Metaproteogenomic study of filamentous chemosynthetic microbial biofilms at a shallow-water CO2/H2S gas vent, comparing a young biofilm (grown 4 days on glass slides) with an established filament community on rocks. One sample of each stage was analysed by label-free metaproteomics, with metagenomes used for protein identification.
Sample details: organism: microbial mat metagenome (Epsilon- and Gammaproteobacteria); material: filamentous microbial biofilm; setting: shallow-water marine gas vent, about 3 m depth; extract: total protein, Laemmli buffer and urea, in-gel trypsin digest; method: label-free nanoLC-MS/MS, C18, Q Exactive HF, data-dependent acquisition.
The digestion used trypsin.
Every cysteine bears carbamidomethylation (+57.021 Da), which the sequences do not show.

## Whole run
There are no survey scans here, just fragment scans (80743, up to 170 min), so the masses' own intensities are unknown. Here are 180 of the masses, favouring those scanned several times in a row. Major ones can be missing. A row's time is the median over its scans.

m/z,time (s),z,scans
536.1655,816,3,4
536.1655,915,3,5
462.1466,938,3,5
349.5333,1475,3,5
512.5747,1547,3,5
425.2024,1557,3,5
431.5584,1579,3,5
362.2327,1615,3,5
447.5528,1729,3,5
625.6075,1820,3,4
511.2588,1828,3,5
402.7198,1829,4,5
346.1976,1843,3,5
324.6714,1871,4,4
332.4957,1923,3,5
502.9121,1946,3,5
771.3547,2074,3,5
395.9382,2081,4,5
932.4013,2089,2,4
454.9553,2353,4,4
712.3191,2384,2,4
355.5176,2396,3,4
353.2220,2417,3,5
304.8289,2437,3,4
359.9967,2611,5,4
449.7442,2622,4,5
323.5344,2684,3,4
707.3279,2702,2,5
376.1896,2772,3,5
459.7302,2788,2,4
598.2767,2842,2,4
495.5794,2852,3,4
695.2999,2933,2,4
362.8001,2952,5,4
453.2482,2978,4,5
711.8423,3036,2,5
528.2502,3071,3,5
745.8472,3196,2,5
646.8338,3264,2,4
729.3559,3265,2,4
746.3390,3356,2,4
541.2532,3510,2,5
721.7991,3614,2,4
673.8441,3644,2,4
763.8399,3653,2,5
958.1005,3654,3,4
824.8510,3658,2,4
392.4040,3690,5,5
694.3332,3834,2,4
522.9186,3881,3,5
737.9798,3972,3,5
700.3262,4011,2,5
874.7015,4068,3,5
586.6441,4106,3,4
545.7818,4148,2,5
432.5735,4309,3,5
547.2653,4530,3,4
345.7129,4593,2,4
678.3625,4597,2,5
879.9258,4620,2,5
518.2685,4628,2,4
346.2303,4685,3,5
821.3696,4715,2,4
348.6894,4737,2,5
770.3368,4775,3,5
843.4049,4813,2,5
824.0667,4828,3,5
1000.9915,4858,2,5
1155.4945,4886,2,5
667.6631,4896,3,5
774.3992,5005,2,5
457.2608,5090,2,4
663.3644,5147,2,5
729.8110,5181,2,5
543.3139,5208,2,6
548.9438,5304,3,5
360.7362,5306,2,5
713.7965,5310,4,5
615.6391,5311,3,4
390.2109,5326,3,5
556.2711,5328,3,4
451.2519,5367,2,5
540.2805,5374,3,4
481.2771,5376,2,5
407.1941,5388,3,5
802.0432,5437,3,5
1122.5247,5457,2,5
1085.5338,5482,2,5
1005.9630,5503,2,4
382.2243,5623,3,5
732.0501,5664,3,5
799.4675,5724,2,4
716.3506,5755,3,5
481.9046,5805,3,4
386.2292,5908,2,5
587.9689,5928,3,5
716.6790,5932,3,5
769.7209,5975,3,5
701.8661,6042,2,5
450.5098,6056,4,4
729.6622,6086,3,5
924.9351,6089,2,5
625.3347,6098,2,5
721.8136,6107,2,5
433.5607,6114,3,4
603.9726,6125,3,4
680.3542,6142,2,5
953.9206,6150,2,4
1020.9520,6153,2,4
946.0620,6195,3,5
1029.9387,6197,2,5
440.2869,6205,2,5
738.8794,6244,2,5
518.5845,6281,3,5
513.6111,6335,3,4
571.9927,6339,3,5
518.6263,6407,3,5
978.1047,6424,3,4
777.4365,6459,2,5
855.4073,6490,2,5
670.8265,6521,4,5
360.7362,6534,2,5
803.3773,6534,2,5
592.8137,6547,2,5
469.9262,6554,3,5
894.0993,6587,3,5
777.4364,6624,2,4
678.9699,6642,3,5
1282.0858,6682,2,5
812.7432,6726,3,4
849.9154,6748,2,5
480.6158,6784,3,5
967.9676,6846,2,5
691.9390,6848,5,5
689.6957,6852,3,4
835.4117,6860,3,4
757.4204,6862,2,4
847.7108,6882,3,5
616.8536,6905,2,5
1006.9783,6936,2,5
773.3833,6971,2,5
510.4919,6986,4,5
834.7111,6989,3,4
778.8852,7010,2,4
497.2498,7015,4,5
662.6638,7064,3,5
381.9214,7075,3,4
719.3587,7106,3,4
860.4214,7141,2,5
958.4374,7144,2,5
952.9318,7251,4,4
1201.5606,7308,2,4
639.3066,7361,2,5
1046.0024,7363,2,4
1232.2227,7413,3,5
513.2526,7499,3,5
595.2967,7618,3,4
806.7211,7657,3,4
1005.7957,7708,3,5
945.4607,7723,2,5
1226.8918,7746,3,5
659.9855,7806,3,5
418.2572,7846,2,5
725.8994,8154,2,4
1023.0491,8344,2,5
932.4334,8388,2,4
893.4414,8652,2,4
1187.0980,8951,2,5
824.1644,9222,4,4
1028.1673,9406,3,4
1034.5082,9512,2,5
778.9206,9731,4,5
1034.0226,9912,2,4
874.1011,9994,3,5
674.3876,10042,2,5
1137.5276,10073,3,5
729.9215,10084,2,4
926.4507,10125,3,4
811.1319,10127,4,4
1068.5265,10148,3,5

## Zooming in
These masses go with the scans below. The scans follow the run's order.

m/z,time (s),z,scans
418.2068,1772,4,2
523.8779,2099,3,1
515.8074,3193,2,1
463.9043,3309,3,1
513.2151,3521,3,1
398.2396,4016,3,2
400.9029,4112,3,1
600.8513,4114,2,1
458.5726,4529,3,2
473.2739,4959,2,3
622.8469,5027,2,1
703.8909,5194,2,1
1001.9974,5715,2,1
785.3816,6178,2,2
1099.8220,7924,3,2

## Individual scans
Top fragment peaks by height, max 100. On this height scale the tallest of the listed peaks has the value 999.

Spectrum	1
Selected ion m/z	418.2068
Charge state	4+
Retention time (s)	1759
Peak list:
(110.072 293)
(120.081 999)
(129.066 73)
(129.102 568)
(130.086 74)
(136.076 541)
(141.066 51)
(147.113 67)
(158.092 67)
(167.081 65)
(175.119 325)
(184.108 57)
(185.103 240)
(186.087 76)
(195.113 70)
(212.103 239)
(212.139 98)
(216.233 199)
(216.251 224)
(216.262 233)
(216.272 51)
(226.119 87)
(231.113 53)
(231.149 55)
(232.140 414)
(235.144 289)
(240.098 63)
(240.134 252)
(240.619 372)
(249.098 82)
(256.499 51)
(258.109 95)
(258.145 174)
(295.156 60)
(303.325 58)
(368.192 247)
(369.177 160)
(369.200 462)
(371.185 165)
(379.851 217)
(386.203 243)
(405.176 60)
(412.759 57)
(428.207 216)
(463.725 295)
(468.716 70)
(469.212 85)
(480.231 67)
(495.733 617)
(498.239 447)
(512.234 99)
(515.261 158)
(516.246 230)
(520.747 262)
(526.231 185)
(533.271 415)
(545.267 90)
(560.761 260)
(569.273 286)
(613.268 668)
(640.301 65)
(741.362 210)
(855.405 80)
Likeliest peptide: KEQFPNANKDEHGR, very high
Peak identities:
120.081,immonium F
613.268,y5
369.200,y3
498.239,y4
533.271,b4
232.140,y2
240.619,y4-H2O++
175.119,y1
463.725,y8++
110.072,immonium H
569.273,y10++
520.747,y9++
560.761,y10-NH3++
240.134,b2-H2O
368.192,b3-H2O
386.203,b3
185.103,y3++
212.103,PN internal
516.246,b4-NH3
379.851,y10+++
428.207,y7++
741.362,y6
258.145,b2
371.185,y6++
369.177,b3-NH3
515.261,b4-H2O
512.234,y9-NH3++
258.109,EQ internal
855.405,y7
186.087,NA internal
158.092,y1-NH3
480.231,b12+++
640.301,PNANKD internal
240.098,EQ-H2O internal
405.176,EQF internal
184.108,PN-CO internal

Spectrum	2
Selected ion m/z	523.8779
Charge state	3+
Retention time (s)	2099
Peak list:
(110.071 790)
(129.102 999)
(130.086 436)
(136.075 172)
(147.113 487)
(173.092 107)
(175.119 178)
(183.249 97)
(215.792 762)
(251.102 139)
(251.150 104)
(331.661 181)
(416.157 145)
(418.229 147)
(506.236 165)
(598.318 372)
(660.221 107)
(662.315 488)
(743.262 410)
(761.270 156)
Likeliest peptide: DYHDETM(+15.99)PM(+15.99)EAAK, very high
Peak identities:
129.102,y1-H2O
110.071,immonium H
662.315,y6
147.113,y1
130.086,y1-NH3
743.262,b6-H2O
598.318,y6-CH4SO
331.661,y6++
136.075,immonium Y
761.270,b6
418.229,y4
416.157,b3
251.102,a2
660.221,b5

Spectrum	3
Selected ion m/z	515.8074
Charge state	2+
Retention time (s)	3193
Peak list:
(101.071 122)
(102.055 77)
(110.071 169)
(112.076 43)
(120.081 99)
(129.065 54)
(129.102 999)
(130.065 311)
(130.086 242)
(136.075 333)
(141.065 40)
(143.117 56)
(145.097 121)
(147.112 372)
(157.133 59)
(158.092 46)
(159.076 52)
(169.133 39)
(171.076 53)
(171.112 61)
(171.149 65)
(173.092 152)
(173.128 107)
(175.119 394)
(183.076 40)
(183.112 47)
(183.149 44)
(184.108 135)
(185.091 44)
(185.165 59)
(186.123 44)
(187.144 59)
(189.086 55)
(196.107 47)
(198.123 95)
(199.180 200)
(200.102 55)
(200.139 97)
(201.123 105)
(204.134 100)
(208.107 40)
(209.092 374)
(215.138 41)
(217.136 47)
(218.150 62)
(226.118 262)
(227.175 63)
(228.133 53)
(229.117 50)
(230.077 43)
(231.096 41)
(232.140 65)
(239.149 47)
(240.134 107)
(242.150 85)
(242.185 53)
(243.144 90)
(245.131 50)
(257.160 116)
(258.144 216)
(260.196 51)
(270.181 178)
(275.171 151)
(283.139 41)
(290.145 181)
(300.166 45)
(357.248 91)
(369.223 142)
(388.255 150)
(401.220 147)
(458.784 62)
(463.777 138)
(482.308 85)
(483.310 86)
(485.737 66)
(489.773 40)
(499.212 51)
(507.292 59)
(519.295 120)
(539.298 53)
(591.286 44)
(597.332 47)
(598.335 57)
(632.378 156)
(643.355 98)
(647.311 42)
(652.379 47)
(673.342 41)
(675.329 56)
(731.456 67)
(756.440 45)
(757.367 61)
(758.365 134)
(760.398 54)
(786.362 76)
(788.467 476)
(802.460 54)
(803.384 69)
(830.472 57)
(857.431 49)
Likeliest peptide: NKGVLMLQK, very high
Peak identities:
129.102,y1-H2O
788.467,y7
147.112,y1
226.118,b2-NH3
130.086,y1-NH3
258.144,y2-NH3
270.181,GVL internal
632.378,y5
275.171,y2
388.255,y3
401.220,GVLM internal
101.071,immonium Q
519.295,y4
257.160,y2-H2O
643.355,b6
243.144,b2
458.784,y8++
507.292,precursor-NH3++
300.166,b3
756.440,b7
283.139,b3-NH3

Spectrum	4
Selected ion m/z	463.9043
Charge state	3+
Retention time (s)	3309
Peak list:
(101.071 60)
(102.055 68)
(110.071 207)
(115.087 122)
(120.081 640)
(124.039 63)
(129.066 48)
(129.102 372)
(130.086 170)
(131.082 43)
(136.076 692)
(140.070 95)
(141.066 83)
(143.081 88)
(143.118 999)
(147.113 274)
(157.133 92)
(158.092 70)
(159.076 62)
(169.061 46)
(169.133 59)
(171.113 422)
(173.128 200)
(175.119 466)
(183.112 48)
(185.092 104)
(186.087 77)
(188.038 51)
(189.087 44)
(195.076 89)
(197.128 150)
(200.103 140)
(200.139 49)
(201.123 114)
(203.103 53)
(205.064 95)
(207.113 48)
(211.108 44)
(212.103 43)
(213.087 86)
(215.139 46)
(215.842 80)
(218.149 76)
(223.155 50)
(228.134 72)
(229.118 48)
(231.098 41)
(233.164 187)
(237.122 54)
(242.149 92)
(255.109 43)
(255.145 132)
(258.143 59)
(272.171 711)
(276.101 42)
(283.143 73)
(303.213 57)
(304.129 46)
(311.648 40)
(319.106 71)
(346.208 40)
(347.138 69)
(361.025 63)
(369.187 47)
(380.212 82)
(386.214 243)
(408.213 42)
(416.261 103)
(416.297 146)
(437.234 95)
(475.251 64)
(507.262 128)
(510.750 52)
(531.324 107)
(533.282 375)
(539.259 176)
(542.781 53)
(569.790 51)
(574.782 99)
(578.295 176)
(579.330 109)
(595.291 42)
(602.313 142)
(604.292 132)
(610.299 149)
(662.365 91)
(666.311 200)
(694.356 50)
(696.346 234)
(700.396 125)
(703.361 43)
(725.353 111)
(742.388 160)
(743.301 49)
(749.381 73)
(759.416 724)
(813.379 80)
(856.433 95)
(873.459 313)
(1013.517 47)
Likeliest peptide: AVAAGM(+15.99)NPMDLKR, very high
Peak identities:
143.118,a2
759.416,y6
175.119,y1
171.113,b2
873.459,y7
578.295,y11-CH4SO++
539.259,y9++
742.388,y6-NH3
610.299,y11++
416.297,y3
200.103,AAG internal
507.262,y9-CH4SO++
531.324,y4
574.782,y10++
856.433,y7-NH3
437.234,y7++
242.149,b3
662.365,y5
380.212,y6++
319.106,GM(+15.99)N internal
158.092,y1-NH3
347.138,AAGM(+15.99) internal
303.213,y2
542.781,y10-CH4SO++
510.750,y8++
200.139,y3-NH3++
1013.517,y9-CH4SO
276.101,AGM(+15.99) internal

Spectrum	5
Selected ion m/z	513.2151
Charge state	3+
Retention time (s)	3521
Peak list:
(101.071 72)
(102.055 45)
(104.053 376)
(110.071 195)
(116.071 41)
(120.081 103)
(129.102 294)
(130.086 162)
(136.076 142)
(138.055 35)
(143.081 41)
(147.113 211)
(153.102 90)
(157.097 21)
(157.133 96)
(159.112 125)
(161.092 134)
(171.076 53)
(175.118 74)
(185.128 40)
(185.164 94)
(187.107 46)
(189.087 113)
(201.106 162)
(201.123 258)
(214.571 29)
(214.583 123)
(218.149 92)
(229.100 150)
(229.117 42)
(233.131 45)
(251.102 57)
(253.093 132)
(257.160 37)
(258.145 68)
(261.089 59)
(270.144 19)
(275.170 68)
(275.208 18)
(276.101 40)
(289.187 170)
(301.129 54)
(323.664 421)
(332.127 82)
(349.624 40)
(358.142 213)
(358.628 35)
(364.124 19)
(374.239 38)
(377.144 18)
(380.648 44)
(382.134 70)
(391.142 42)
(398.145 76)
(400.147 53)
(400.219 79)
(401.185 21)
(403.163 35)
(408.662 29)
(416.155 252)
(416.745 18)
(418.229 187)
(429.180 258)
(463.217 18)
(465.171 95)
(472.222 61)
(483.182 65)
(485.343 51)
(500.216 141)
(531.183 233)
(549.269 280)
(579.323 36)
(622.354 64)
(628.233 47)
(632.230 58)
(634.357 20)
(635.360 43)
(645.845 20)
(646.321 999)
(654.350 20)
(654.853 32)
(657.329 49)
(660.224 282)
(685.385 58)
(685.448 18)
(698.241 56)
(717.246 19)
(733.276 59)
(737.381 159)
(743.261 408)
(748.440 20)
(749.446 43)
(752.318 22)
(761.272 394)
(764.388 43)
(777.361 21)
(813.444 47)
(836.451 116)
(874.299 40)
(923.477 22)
Compared with scan 2, this peptide measures about 31.99 Da lighter. Shared peaks include that scan's b3, b5, b6, y1 and y4.
Likeliest peptide: DYHDETMPMEAAK, very high
Peak identities:
646.321,y6
323.664,y6++
743.261,b6-H2O
761.272,b6
104.053,immonium M
129.102,y1-H2O
660.224,b5
549.269,y5
429.180,PMEA internal
201.123,y2-NH3
416.155,b3
531.183,b4
358.142,PME internal
147.113,y1
110.071,immonium H
418.229,y4
289.187,y3
201.106,y4-NH3++
130.086,y1-NH3
229.100,MP internal
136.076,immonium Y
500.216,PMEAA internal
253.093,HD internal
218.149,y2
332.127,MEA internal
400.219,y4-H2O
398.145,b3-H2O
382.134,HDE internal
483.182,HDET internal
733.276,a6
261.089,b2-H2O
632.230,a5
251.102,a2
301.129,YH internal
102.055,immonium E
143.081,AA internal
874.299,b7-H2O
403.163,MEAA internal
777.361,y7
364.124,HDE-H2O internal

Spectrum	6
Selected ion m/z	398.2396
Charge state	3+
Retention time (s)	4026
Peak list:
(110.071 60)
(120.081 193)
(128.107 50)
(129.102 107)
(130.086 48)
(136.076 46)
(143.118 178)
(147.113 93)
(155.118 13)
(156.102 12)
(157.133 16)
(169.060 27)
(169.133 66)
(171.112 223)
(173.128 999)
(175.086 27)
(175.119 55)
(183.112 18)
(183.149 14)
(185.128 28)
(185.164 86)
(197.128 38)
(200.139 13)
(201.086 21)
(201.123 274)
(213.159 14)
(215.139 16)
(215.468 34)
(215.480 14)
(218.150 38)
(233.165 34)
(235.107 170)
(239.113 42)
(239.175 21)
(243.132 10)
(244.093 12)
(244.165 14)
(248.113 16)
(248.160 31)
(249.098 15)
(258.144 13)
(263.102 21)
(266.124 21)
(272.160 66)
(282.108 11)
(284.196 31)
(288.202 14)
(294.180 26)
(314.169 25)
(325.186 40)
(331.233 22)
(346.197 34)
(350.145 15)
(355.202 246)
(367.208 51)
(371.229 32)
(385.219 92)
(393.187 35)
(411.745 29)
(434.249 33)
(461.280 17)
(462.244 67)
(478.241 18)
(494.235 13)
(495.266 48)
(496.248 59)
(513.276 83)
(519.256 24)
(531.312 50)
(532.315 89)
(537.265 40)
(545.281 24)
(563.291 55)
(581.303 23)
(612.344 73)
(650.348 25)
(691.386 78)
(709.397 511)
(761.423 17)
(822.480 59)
Likeliest peptide: LGSPAVSPLPVR, low
Peak identities:
709.397,b8
355.202,b4
171.112,b2
143.118,a2
691.386,b8-H2O
612.344,b7
822.480,b9
175.119,y1
531.312,y11-H2O++
258.144,b3

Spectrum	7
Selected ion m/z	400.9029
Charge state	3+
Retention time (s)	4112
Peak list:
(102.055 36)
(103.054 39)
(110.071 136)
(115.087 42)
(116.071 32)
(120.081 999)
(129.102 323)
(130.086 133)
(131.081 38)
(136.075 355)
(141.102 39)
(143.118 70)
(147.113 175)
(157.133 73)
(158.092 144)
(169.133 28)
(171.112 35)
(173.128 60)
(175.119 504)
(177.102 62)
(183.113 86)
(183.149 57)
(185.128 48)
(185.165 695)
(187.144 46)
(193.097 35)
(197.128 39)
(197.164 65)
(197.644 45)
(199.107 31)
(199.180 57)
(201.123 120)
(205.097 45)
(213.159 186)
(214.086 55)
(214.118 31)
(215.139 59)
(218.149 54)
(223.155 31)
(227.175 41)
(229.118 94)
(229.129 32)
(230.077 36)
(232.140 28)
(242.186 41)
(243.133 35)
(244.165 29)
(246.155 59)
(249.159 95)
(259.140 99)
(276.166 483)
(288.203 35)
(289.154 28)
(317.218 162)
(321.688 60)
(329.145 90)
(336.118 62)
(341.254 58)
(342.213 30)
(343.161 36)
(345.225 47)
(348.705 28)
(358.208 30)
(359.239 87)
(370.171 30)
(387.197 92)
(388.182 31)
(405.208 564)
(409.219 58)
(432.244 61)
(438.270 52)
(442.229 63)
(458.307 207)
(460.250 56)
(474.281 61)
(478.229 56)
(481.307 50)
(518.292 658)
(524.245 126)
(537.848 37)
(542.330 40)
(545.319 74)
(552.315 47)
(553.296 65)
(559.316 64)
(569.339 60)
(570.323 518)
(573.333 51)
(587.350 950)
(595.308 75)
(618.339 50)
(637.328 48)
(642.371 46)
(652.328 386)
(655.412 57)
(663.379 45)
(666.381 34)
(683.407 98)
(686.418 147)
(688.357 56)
Likeliest peptide: KIVNDLIETR, very high
Peak identities:
518.292,y4
405.208,y3
570.323,b5
175.119,y1
276.166,y2
158.092,y1-NH3
259.140,y2-NH3
683.407,b6
387.197,y3-H2O
329.145,VND internal
553.296,b5-NH3
442.229,IVND internal
341.254,b3
655.412,a6
438.270,b4-NH3
552.315,b5-H2O
242.186,b2
542.330,a5
343.161,NDL internal
102.055,immonium E
666.381,b6-NH3
388.182,y3-NH3

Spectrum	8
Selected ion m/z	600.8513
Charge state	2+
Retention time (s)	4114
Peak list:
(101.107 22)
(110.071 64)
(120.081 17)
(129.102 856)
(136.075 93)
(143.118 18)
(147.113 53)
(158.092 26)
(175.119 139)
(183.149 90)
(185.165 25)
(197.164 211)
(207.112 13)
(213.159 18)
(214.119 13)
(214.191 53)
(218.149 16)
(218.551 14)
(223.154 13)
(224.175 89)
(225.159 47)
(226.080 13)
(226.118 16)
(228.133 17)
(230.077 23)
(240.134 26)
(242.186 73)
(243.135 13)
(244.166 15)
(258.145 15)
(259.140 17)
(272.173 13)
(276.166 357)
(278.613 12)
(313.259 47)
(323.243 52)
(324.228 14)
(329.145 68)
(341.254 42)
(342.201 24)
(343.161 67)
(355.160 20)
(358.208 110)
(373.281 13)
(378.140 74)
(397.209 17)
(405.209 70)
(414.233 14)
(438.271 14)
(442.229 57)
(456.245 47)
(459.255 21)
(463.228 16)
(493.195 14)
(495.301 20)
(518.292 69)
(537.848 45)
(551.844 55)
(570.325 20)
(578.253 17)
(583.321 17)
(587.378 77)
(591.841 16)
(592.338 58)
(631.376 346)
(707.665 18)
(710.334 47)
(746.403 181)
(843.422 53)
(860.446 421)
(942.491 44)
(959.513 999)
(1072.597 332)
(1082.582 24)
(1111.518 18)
Same neutral mass as scan 7, at another charge and at about the same time. Shared peaks include scan 7's b2, b3, b5, y1, y2, y3 and y4.
Likeliest peptide: KIVNDLIETR, very high
Peak identities:
959.513,y8
860.446,y7
276.166,y2
631.376,y5
1072.597,y9
746.403,y6
175.119,y1
224.175,b2-H2O
242.186,b2
405.209,y3
518.292,y4
329.145,VND internal
343.161,NDL internal
592.338,precursor-NH3++
442.229,IVND internal
214.191,a2
843.422,y7-NH3
323.243,b3-H2O
313.259,a3
456.245,NDLI internal
225.159,b2-NH3
942.491,y8-NH3
341.254,b3
158.092,y1-NH3
185.165,IV-CO internal
342.201,DLI internal
230.077,ND internal
101.107,a1
570.325,b5
213.159,IV internal
259.140,y2-NH3
591.841,precursor-H2O++
438.271,b4-NH3
324.228,b3-NH3
243.135,IE internal
214.119,VN internal

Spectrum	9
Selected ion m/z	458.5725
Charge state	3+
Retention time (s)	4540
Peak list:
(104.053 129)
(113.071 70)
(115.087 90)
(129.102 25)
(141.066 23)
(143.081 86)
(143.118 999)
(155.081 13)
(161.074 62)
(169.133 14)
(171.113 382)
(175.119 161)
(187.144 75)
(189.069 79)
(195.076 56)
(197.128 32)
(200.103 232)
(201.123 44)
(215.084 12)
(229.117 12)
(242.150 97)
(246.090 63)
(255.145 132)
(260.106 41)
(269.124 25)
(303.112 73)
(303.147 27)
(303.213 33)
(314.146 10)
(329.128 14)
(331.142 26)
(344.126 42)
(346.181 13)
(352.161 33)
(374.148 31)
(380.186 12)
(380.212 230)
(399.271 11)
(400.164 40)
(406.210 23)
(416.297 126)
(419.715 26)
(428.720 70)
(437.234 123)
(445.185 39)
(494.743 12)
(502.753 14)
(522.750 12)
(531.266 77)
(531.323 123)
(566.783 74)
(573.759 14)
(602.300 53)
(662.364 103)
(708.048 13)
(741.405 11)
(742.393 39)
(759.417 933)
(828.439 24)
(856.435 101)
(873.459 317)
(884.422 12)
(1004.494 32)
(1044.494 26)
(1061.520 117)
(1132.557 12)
Against scan 4, this peptide measures about 16.00 Da lighter. Shared peaks include that scan's y2, y3, y4, y5, y6, y6++, y7 and y7++. Shifted by that mass, divided by the ion's charge: that scan's y8++ to 502.753, y9++ to 531.266, y10++ to 566.783, y11++ to 602.300.
Likeliest peptide: AVAAGMNPMDLKR, very high
Peak identities:
143.118,a2
759.417,y6
171.113,b2
873.459,y7
200.103,AAG internal
380.212,y6++
175.119,y1
104.053,immonium M
416.297,y3
437.234,y7++
531.323,y4
1061.520,y9
662.364,y5
856.435,y7-NH3
242.150,b3
115.087,AA-CO internal
143.081,AA internal
189.069,GM internal
531.266,y9++
566.783,y10++
303.112,GMN internal
428.720,y7-NH3++
246.090,MN internal
161.074,GM-CO internal
602.300,y11++
201.123,DL-CO internal
344.126,PMD internal
260.106,AGM internal
400.164,GMNP internal
742.393,y6-NH3
303.213,y2
1004.494,y8
374.148,AGMN internal
1044.494,y9-NH3
331.142,AAGM internal
502.753,y8++
522.750,y9-NH3++
1132.557,y10
229.117,DL internal
741.405,y6-H2O
399.271,y3-NH3

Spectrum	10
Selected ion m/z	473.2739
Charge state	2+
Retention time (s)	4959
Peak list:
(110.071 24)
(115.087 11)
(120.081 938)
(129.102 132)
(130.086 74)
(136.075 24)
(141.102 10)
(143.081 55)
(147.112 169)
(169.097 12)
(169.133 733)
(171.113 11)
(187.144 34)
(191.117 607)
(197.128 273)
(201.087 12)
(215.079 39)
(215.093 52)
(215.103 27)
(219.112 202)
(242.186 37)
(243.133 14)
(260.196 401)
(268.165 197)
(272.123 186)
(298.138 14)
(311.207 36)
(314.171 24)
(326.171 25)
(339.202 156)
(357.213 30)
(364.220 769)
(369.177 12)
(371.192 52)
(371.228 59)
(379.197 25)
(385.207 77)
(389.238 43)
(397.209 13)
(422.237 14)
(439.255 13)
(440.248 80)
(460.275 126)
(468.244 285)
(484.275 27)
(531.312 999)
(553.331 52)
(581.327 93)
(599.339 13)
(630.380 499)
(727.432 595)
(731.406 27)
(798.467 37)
Likeliest peptide: FAPVAAELK, very high
Peak identities:
531.312,y5
120.081,immonium F
364.220,y7++
169.133,PV-CO internal
191.117,a2
727.432,y7
630.380,y6
260.196,y2
468.244,PVAAE internal
197.128,PV internal
219.112,b2
268.165,APV internal
272.123,AAE internal
147.112,y1
339.202,APVA internal
129.102,y1-H2O
460.275,y4
581.327,PVAAEL internal
385.207,AAEL internal
130.086,y1-NH3
371.228,y3-H2O
143.081,AA internal
371.192,VAAE internal
389.238,y3
242.186,y2-H2O
798.467,y8
314.171,AEL internal
243.133,EL internal
169.097,AP internal
201.087,AE internal
115.087,AA-CO internal
171.113,VA internal
141.102,AP-CO internal

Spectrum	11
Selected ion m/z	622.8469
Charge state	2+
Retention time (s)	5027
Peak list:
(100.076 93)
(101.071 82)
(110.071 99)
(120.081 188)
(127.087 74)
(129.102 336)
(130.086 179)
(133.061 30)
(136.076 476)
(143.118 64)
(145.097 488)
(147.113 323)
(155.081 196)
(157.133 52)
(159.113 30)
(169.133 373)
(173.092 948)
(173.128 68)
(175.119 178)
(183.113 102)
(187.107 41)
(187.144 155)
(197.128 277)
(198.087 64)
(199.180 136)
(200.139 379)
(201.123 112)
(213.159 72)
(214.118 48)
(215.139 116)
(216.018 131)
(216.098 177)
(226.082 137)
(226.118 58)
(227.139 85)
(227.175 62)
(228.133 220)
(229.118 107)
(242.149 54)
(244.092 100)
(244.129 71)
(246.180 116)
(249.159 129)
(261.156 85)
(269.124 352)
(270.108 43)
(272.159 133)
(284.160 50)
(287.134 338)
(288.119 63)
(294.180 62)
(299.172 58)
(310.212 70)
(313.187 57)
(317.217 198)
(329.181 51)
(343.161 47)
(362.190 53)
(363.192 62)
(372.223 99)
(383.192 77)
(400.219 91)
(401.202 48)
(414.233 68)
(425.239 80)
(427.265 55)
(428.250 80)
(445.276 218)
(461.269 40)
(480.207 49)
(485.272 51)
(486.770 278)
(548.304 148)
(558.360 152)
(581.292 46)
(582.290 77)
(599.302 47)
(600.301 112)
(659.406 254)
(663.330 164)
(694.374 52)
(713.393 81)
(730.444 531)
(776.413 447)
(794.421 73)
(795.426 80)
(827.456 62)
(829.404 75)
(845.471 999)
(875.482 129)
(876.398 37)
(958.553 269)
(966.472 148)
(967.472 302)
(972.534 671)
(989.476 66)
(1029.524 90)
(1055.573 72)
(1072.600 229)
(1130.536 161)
Likeliest peptide: ATNLDATIQAVK, very high
Peak identities:
845.471,y8
173.092,b2
730.444,y7
145.097,a2
269.124,b3-H2O
287.134,b3
129.102,y1-H2O
147.113,y1
958.553,y9
659.406,y6
1072.600,y10
445.276,y4
317.217,y3
155.081,b2-H2O
130.086,y1-NH3
558.360,y5
246.180,y2
372.223,a4
400.219,b4
101.071,immonium Q
428.250,y4-NH3
383.192,b4-NH3
1055.573,y10-NH3
414.233,y8-H2O++
288.119,DAT internal
827.456,y8-H2O
299.172,QAV internal
313.187,IQA internal
427.265,y4-H2O
329.181,TNL internal
401.202,LDAT internal
343.161,NLD internal
270.108,b3-NH3

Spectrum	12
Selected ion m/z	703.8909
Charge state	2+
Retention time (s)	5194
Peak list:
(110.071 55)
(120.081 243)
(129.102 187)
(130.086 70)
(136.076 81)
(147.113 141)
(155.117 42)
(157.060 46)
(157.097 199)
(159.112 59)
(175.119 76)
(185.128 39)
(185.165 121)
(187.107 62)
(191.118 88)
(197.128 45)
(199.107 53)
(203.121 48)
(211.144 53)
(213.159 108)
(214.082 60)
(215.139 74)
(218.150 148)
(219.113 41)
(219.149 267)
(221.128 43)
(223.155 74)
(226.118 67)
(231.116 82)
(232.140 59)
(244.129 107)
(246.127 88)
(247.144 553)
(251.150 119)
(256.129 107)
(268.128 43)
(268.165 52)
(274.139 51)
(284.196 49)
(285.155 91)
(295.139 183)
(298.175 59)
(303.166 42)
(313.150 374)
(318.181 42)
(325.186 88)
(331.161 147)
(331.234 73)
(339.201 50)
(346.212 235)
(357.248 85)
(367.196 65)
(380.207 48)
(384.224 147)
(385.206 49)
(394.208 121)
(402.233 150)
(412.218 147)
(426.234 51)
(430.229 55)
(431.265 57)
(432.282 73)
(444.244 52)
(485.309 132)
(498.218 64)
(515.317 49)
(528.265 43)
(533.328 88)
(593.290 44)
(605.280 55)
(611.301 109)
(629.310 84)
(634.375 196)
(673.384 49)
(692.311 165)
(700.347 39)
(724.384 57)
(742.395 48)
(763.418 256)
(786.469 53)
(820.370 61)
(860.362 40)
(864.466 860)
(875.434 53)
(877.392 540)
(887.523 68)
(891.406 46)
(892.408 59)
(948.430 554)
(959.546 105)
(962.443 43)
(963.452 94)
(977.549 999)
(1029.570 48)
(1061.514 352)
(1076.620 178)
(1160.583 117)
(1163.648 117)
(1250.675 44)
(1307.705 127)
Likeliest peptide: VGSSVLTETTTIAK, very high
Peak identities:
977.549,y9
864.466,y8
313.150,b4-H2O
763.418,y7
157.097,b2
634.375,y6
129.102,a2
1076.620,y10
402.233,a5
218.150,y2
331.161,b4
412.218,b5-H2O
147.113,y1
1307.705,y13
1163.648,y11
244.129,b3
256.129,SSV-H2O internal
959.546,y9-H2O
533.328,y5
432.282,y4
331.234,y3
130.086,y1-NH3
226.118,b3-H2O
430.229,b5
274.139,SSV internal
515.317,y5-H2O
1250.675,y12
303.166,a4

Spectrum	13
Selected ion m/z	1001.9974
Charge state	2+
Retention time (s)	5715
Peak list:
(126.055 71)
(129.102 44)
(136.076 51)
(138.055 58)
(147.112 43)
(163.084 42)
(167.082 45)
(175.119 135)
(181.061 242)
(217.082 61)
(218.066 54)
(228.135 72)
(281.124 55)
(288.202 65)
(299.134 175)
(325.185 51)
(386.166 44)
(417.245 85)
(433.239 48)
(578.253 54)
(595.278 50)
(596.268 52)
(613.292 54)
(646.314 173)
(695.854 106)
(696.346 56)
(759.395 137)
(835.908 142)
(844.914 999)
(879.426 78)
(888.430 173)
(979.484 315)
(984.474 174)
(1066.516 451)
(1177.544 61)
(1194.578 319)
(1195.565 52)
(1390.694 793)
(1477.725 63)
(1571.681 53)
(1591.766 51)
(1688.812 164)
Likeliest peptide: INSPGGSPVQSGYINDEIR, very high
Peak identities:
844.914,y16++
1390.694,y12
1066.516,y9
1194.578,y10
979.484,y8
299.134,NSP internal
646.314,y5
888.430,y17++
1688.812,y16
835.908,y16-H2O++
759.395,y6
175.119,y1
695.854,y12++
417.245,y3
879.426,y17-H2O++
228.135,b2
288.202,y2
1477.725,y13
1177.544,y10-NH3
281.124,NSP-H2O internal
613.292,b7
596.268,b7-NH3
325.185,PVQ internal
136.076,immonium Y
1591.766,y15
595.278,b7-H2O

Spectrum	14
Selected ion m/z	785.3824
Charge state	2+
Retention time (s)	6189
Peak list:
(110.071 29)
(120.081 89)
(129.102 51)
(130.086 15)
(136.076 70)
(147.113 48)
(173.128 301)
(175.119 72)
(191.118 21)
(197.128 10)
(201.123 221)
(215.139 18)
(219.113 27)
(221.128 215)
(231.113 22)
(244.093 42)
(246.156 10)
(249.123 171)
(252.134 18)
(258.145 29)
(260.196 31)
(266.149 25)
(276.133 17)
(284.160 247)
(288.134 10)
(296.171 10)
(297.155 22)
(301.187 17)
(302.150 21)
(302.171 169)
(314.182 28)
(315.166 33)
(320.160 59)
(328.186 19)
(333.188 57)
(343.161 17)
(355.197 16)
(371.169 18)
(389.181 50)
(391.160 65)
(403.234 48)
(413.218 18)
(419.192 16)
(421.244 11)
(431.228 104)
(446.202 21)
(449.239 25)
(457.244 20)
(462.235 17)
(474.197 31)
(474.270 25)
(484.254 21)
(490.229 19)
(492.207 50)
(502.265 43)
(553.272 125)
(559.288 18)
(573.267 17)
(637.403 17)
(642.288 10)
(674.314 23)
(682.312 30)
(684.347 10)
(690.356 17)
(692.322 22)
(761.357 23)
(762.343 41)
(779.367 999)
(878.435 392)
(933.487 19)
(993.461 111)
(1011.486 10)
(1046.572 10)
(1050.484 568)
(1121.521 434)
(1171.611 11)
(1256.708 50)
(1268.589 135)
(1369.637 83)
Likeliest peptide: SLTFAGDVPEGYSAR, very high
Peak identities:
779.367,y7
1050.484,y10
1121.521,y11
878.435,y8
173.128,a2
284.160,b3-H2O
201.123,b2
221.128,TF-CO internal
249.123,TF internal
302.171,b3
1268.589,y12
553.272,y5
993.461,y9
431.228,b4-H2O
120.081,immonium F
1369.637,y13
175.119,y1
136.076,immonium Y
391.160,FAGD internal
320.160,TFA internal
333.188,y3
502.265,b5-H2O
244.093,AGD internal
762.343,y7-NH3
682.312,y6
219.113,FA internal
449.239,b4
761.357,y7-H2O
674.314,b7-H2O
231.113,TF-H2O internal
692.322,b7
191.118,FA-CO internal
302.150,TFA-H2O internal
559.288,b6-H2O
215.139,LT internal
343.161,AGDV internal
276.133,FAG internal
421.244,a4
197.128,VP internal
246.156,y2

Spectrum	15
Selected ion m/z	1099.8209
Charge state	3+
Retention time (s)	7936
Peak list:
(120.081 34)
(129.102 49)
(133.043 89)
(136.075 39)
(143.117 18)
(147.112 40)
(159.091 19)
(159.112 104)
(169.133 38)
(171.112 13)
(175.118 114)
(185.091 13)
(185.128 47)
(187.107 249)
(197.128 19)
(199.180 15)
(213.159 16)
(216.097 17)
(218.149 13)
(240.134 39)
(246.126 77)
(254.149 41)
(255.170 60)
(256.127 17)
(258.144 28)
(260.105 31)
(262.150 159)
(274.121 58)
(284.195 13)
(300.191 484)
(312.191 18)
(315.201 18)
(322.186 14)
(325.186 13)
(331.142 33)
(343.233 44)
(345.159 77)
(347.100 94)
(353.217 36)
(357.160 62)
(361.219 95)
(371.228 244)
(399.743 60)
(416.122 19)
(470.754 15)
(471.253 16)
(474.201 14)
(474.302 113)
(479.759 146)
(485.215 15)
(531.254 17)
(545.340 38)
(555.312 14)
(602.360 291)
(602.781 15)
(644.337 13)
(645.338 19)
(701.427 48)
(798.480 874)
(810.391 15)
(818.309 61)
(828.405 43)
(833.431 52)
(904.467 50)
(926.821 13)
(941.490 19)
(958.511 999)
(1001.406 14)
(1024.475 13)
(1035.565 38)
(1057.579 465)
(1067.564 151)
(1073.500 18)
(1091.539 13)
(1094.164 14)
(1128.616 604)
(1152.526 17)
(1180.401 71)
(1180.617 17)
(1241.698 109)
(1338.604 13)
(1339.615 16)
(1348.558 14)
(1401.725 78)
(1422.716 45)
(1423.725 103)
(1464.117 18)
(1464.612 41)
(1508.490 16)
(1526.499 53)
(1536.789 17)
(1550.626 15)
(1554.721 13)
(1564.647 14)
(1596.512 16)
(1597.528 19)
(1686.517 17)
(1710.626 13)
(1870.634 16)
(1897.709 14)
Likeliest peptide: SVIAPSN(+0.98)GTGSTDCSDCGECIAVCPVGALVSR, high
Peak identities:
958.511,y9
798.480,y8
1128.616,y11
300.191,b3
1057.579,y10
602.360,y6
187.107,b2
371.228,b4
262.150,y2
479.759,y9++
175.118,y1
474.302,y4
1241.698,y12
159.112,a2
361.219,y3
347.100,CGE internal
133.043,immonium C(cam)
1401.725,y13
246.126,CI-CO internal
345.159,CIA internal
357.160,VCP internal
399.743,y8++
274.121,CI internal
701.427,y7
185.128,IA internal
343.233,a4
828.405,b9
254.149,PVG internal
1464.612,y28++ 13C
545.340,y5
169.133,PV-CO internal
353.217,b4-H2O
331.142,AVC internal
260.105,VC internal
197.128,PV internal
941.490,y9-NH3
1464.117,y28++
143.117,AV-CO internal
1073.500,b12
216.097,GTG internal
256.127,APS internal
471.253,y9-H2O++ 13C
213.159,VI internal
470.754,y9-H2O++
810.391,b9-H2O
1550.626,b16
474.201,ECIA internal
555.312,b6
1348.558,b14
284.195,VIA internal
171.112,AV internal
185.091,PS internal
325.186,PVGA internal

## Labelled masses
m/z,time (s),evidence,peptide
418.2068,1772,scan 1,KEQFPNANKDEHGR
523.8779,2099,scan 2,DYHDETM(+15.99)PM(+15.99)EAAK
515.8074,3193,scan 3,NKGVLMLQK
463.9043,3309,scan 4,AVAAGM(+15.99)NPMDLKR
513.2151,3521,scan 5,DYHDETMPMEAAK
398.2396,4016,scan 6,LGSPAVSPLPVR (only a guess)
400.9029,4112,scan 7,KIVNDLIETR
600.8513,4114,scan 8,KIVNDLIETR
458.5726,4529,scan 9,AVAAGMNPMDLKR
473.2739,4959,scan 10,FAPVAAELK
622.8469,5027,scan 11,ATNLDATIQAVK
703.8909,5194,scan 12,VGSSVLTETTTIAK
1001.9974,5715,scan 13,INSPGGSPVQSGYINDEIR
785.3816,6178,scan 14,SLTFAGDVPEGYSAR
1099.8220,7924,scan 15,SVIAPSN(+0.98)GTGSTDCSDCGECIAVCPVGALVSR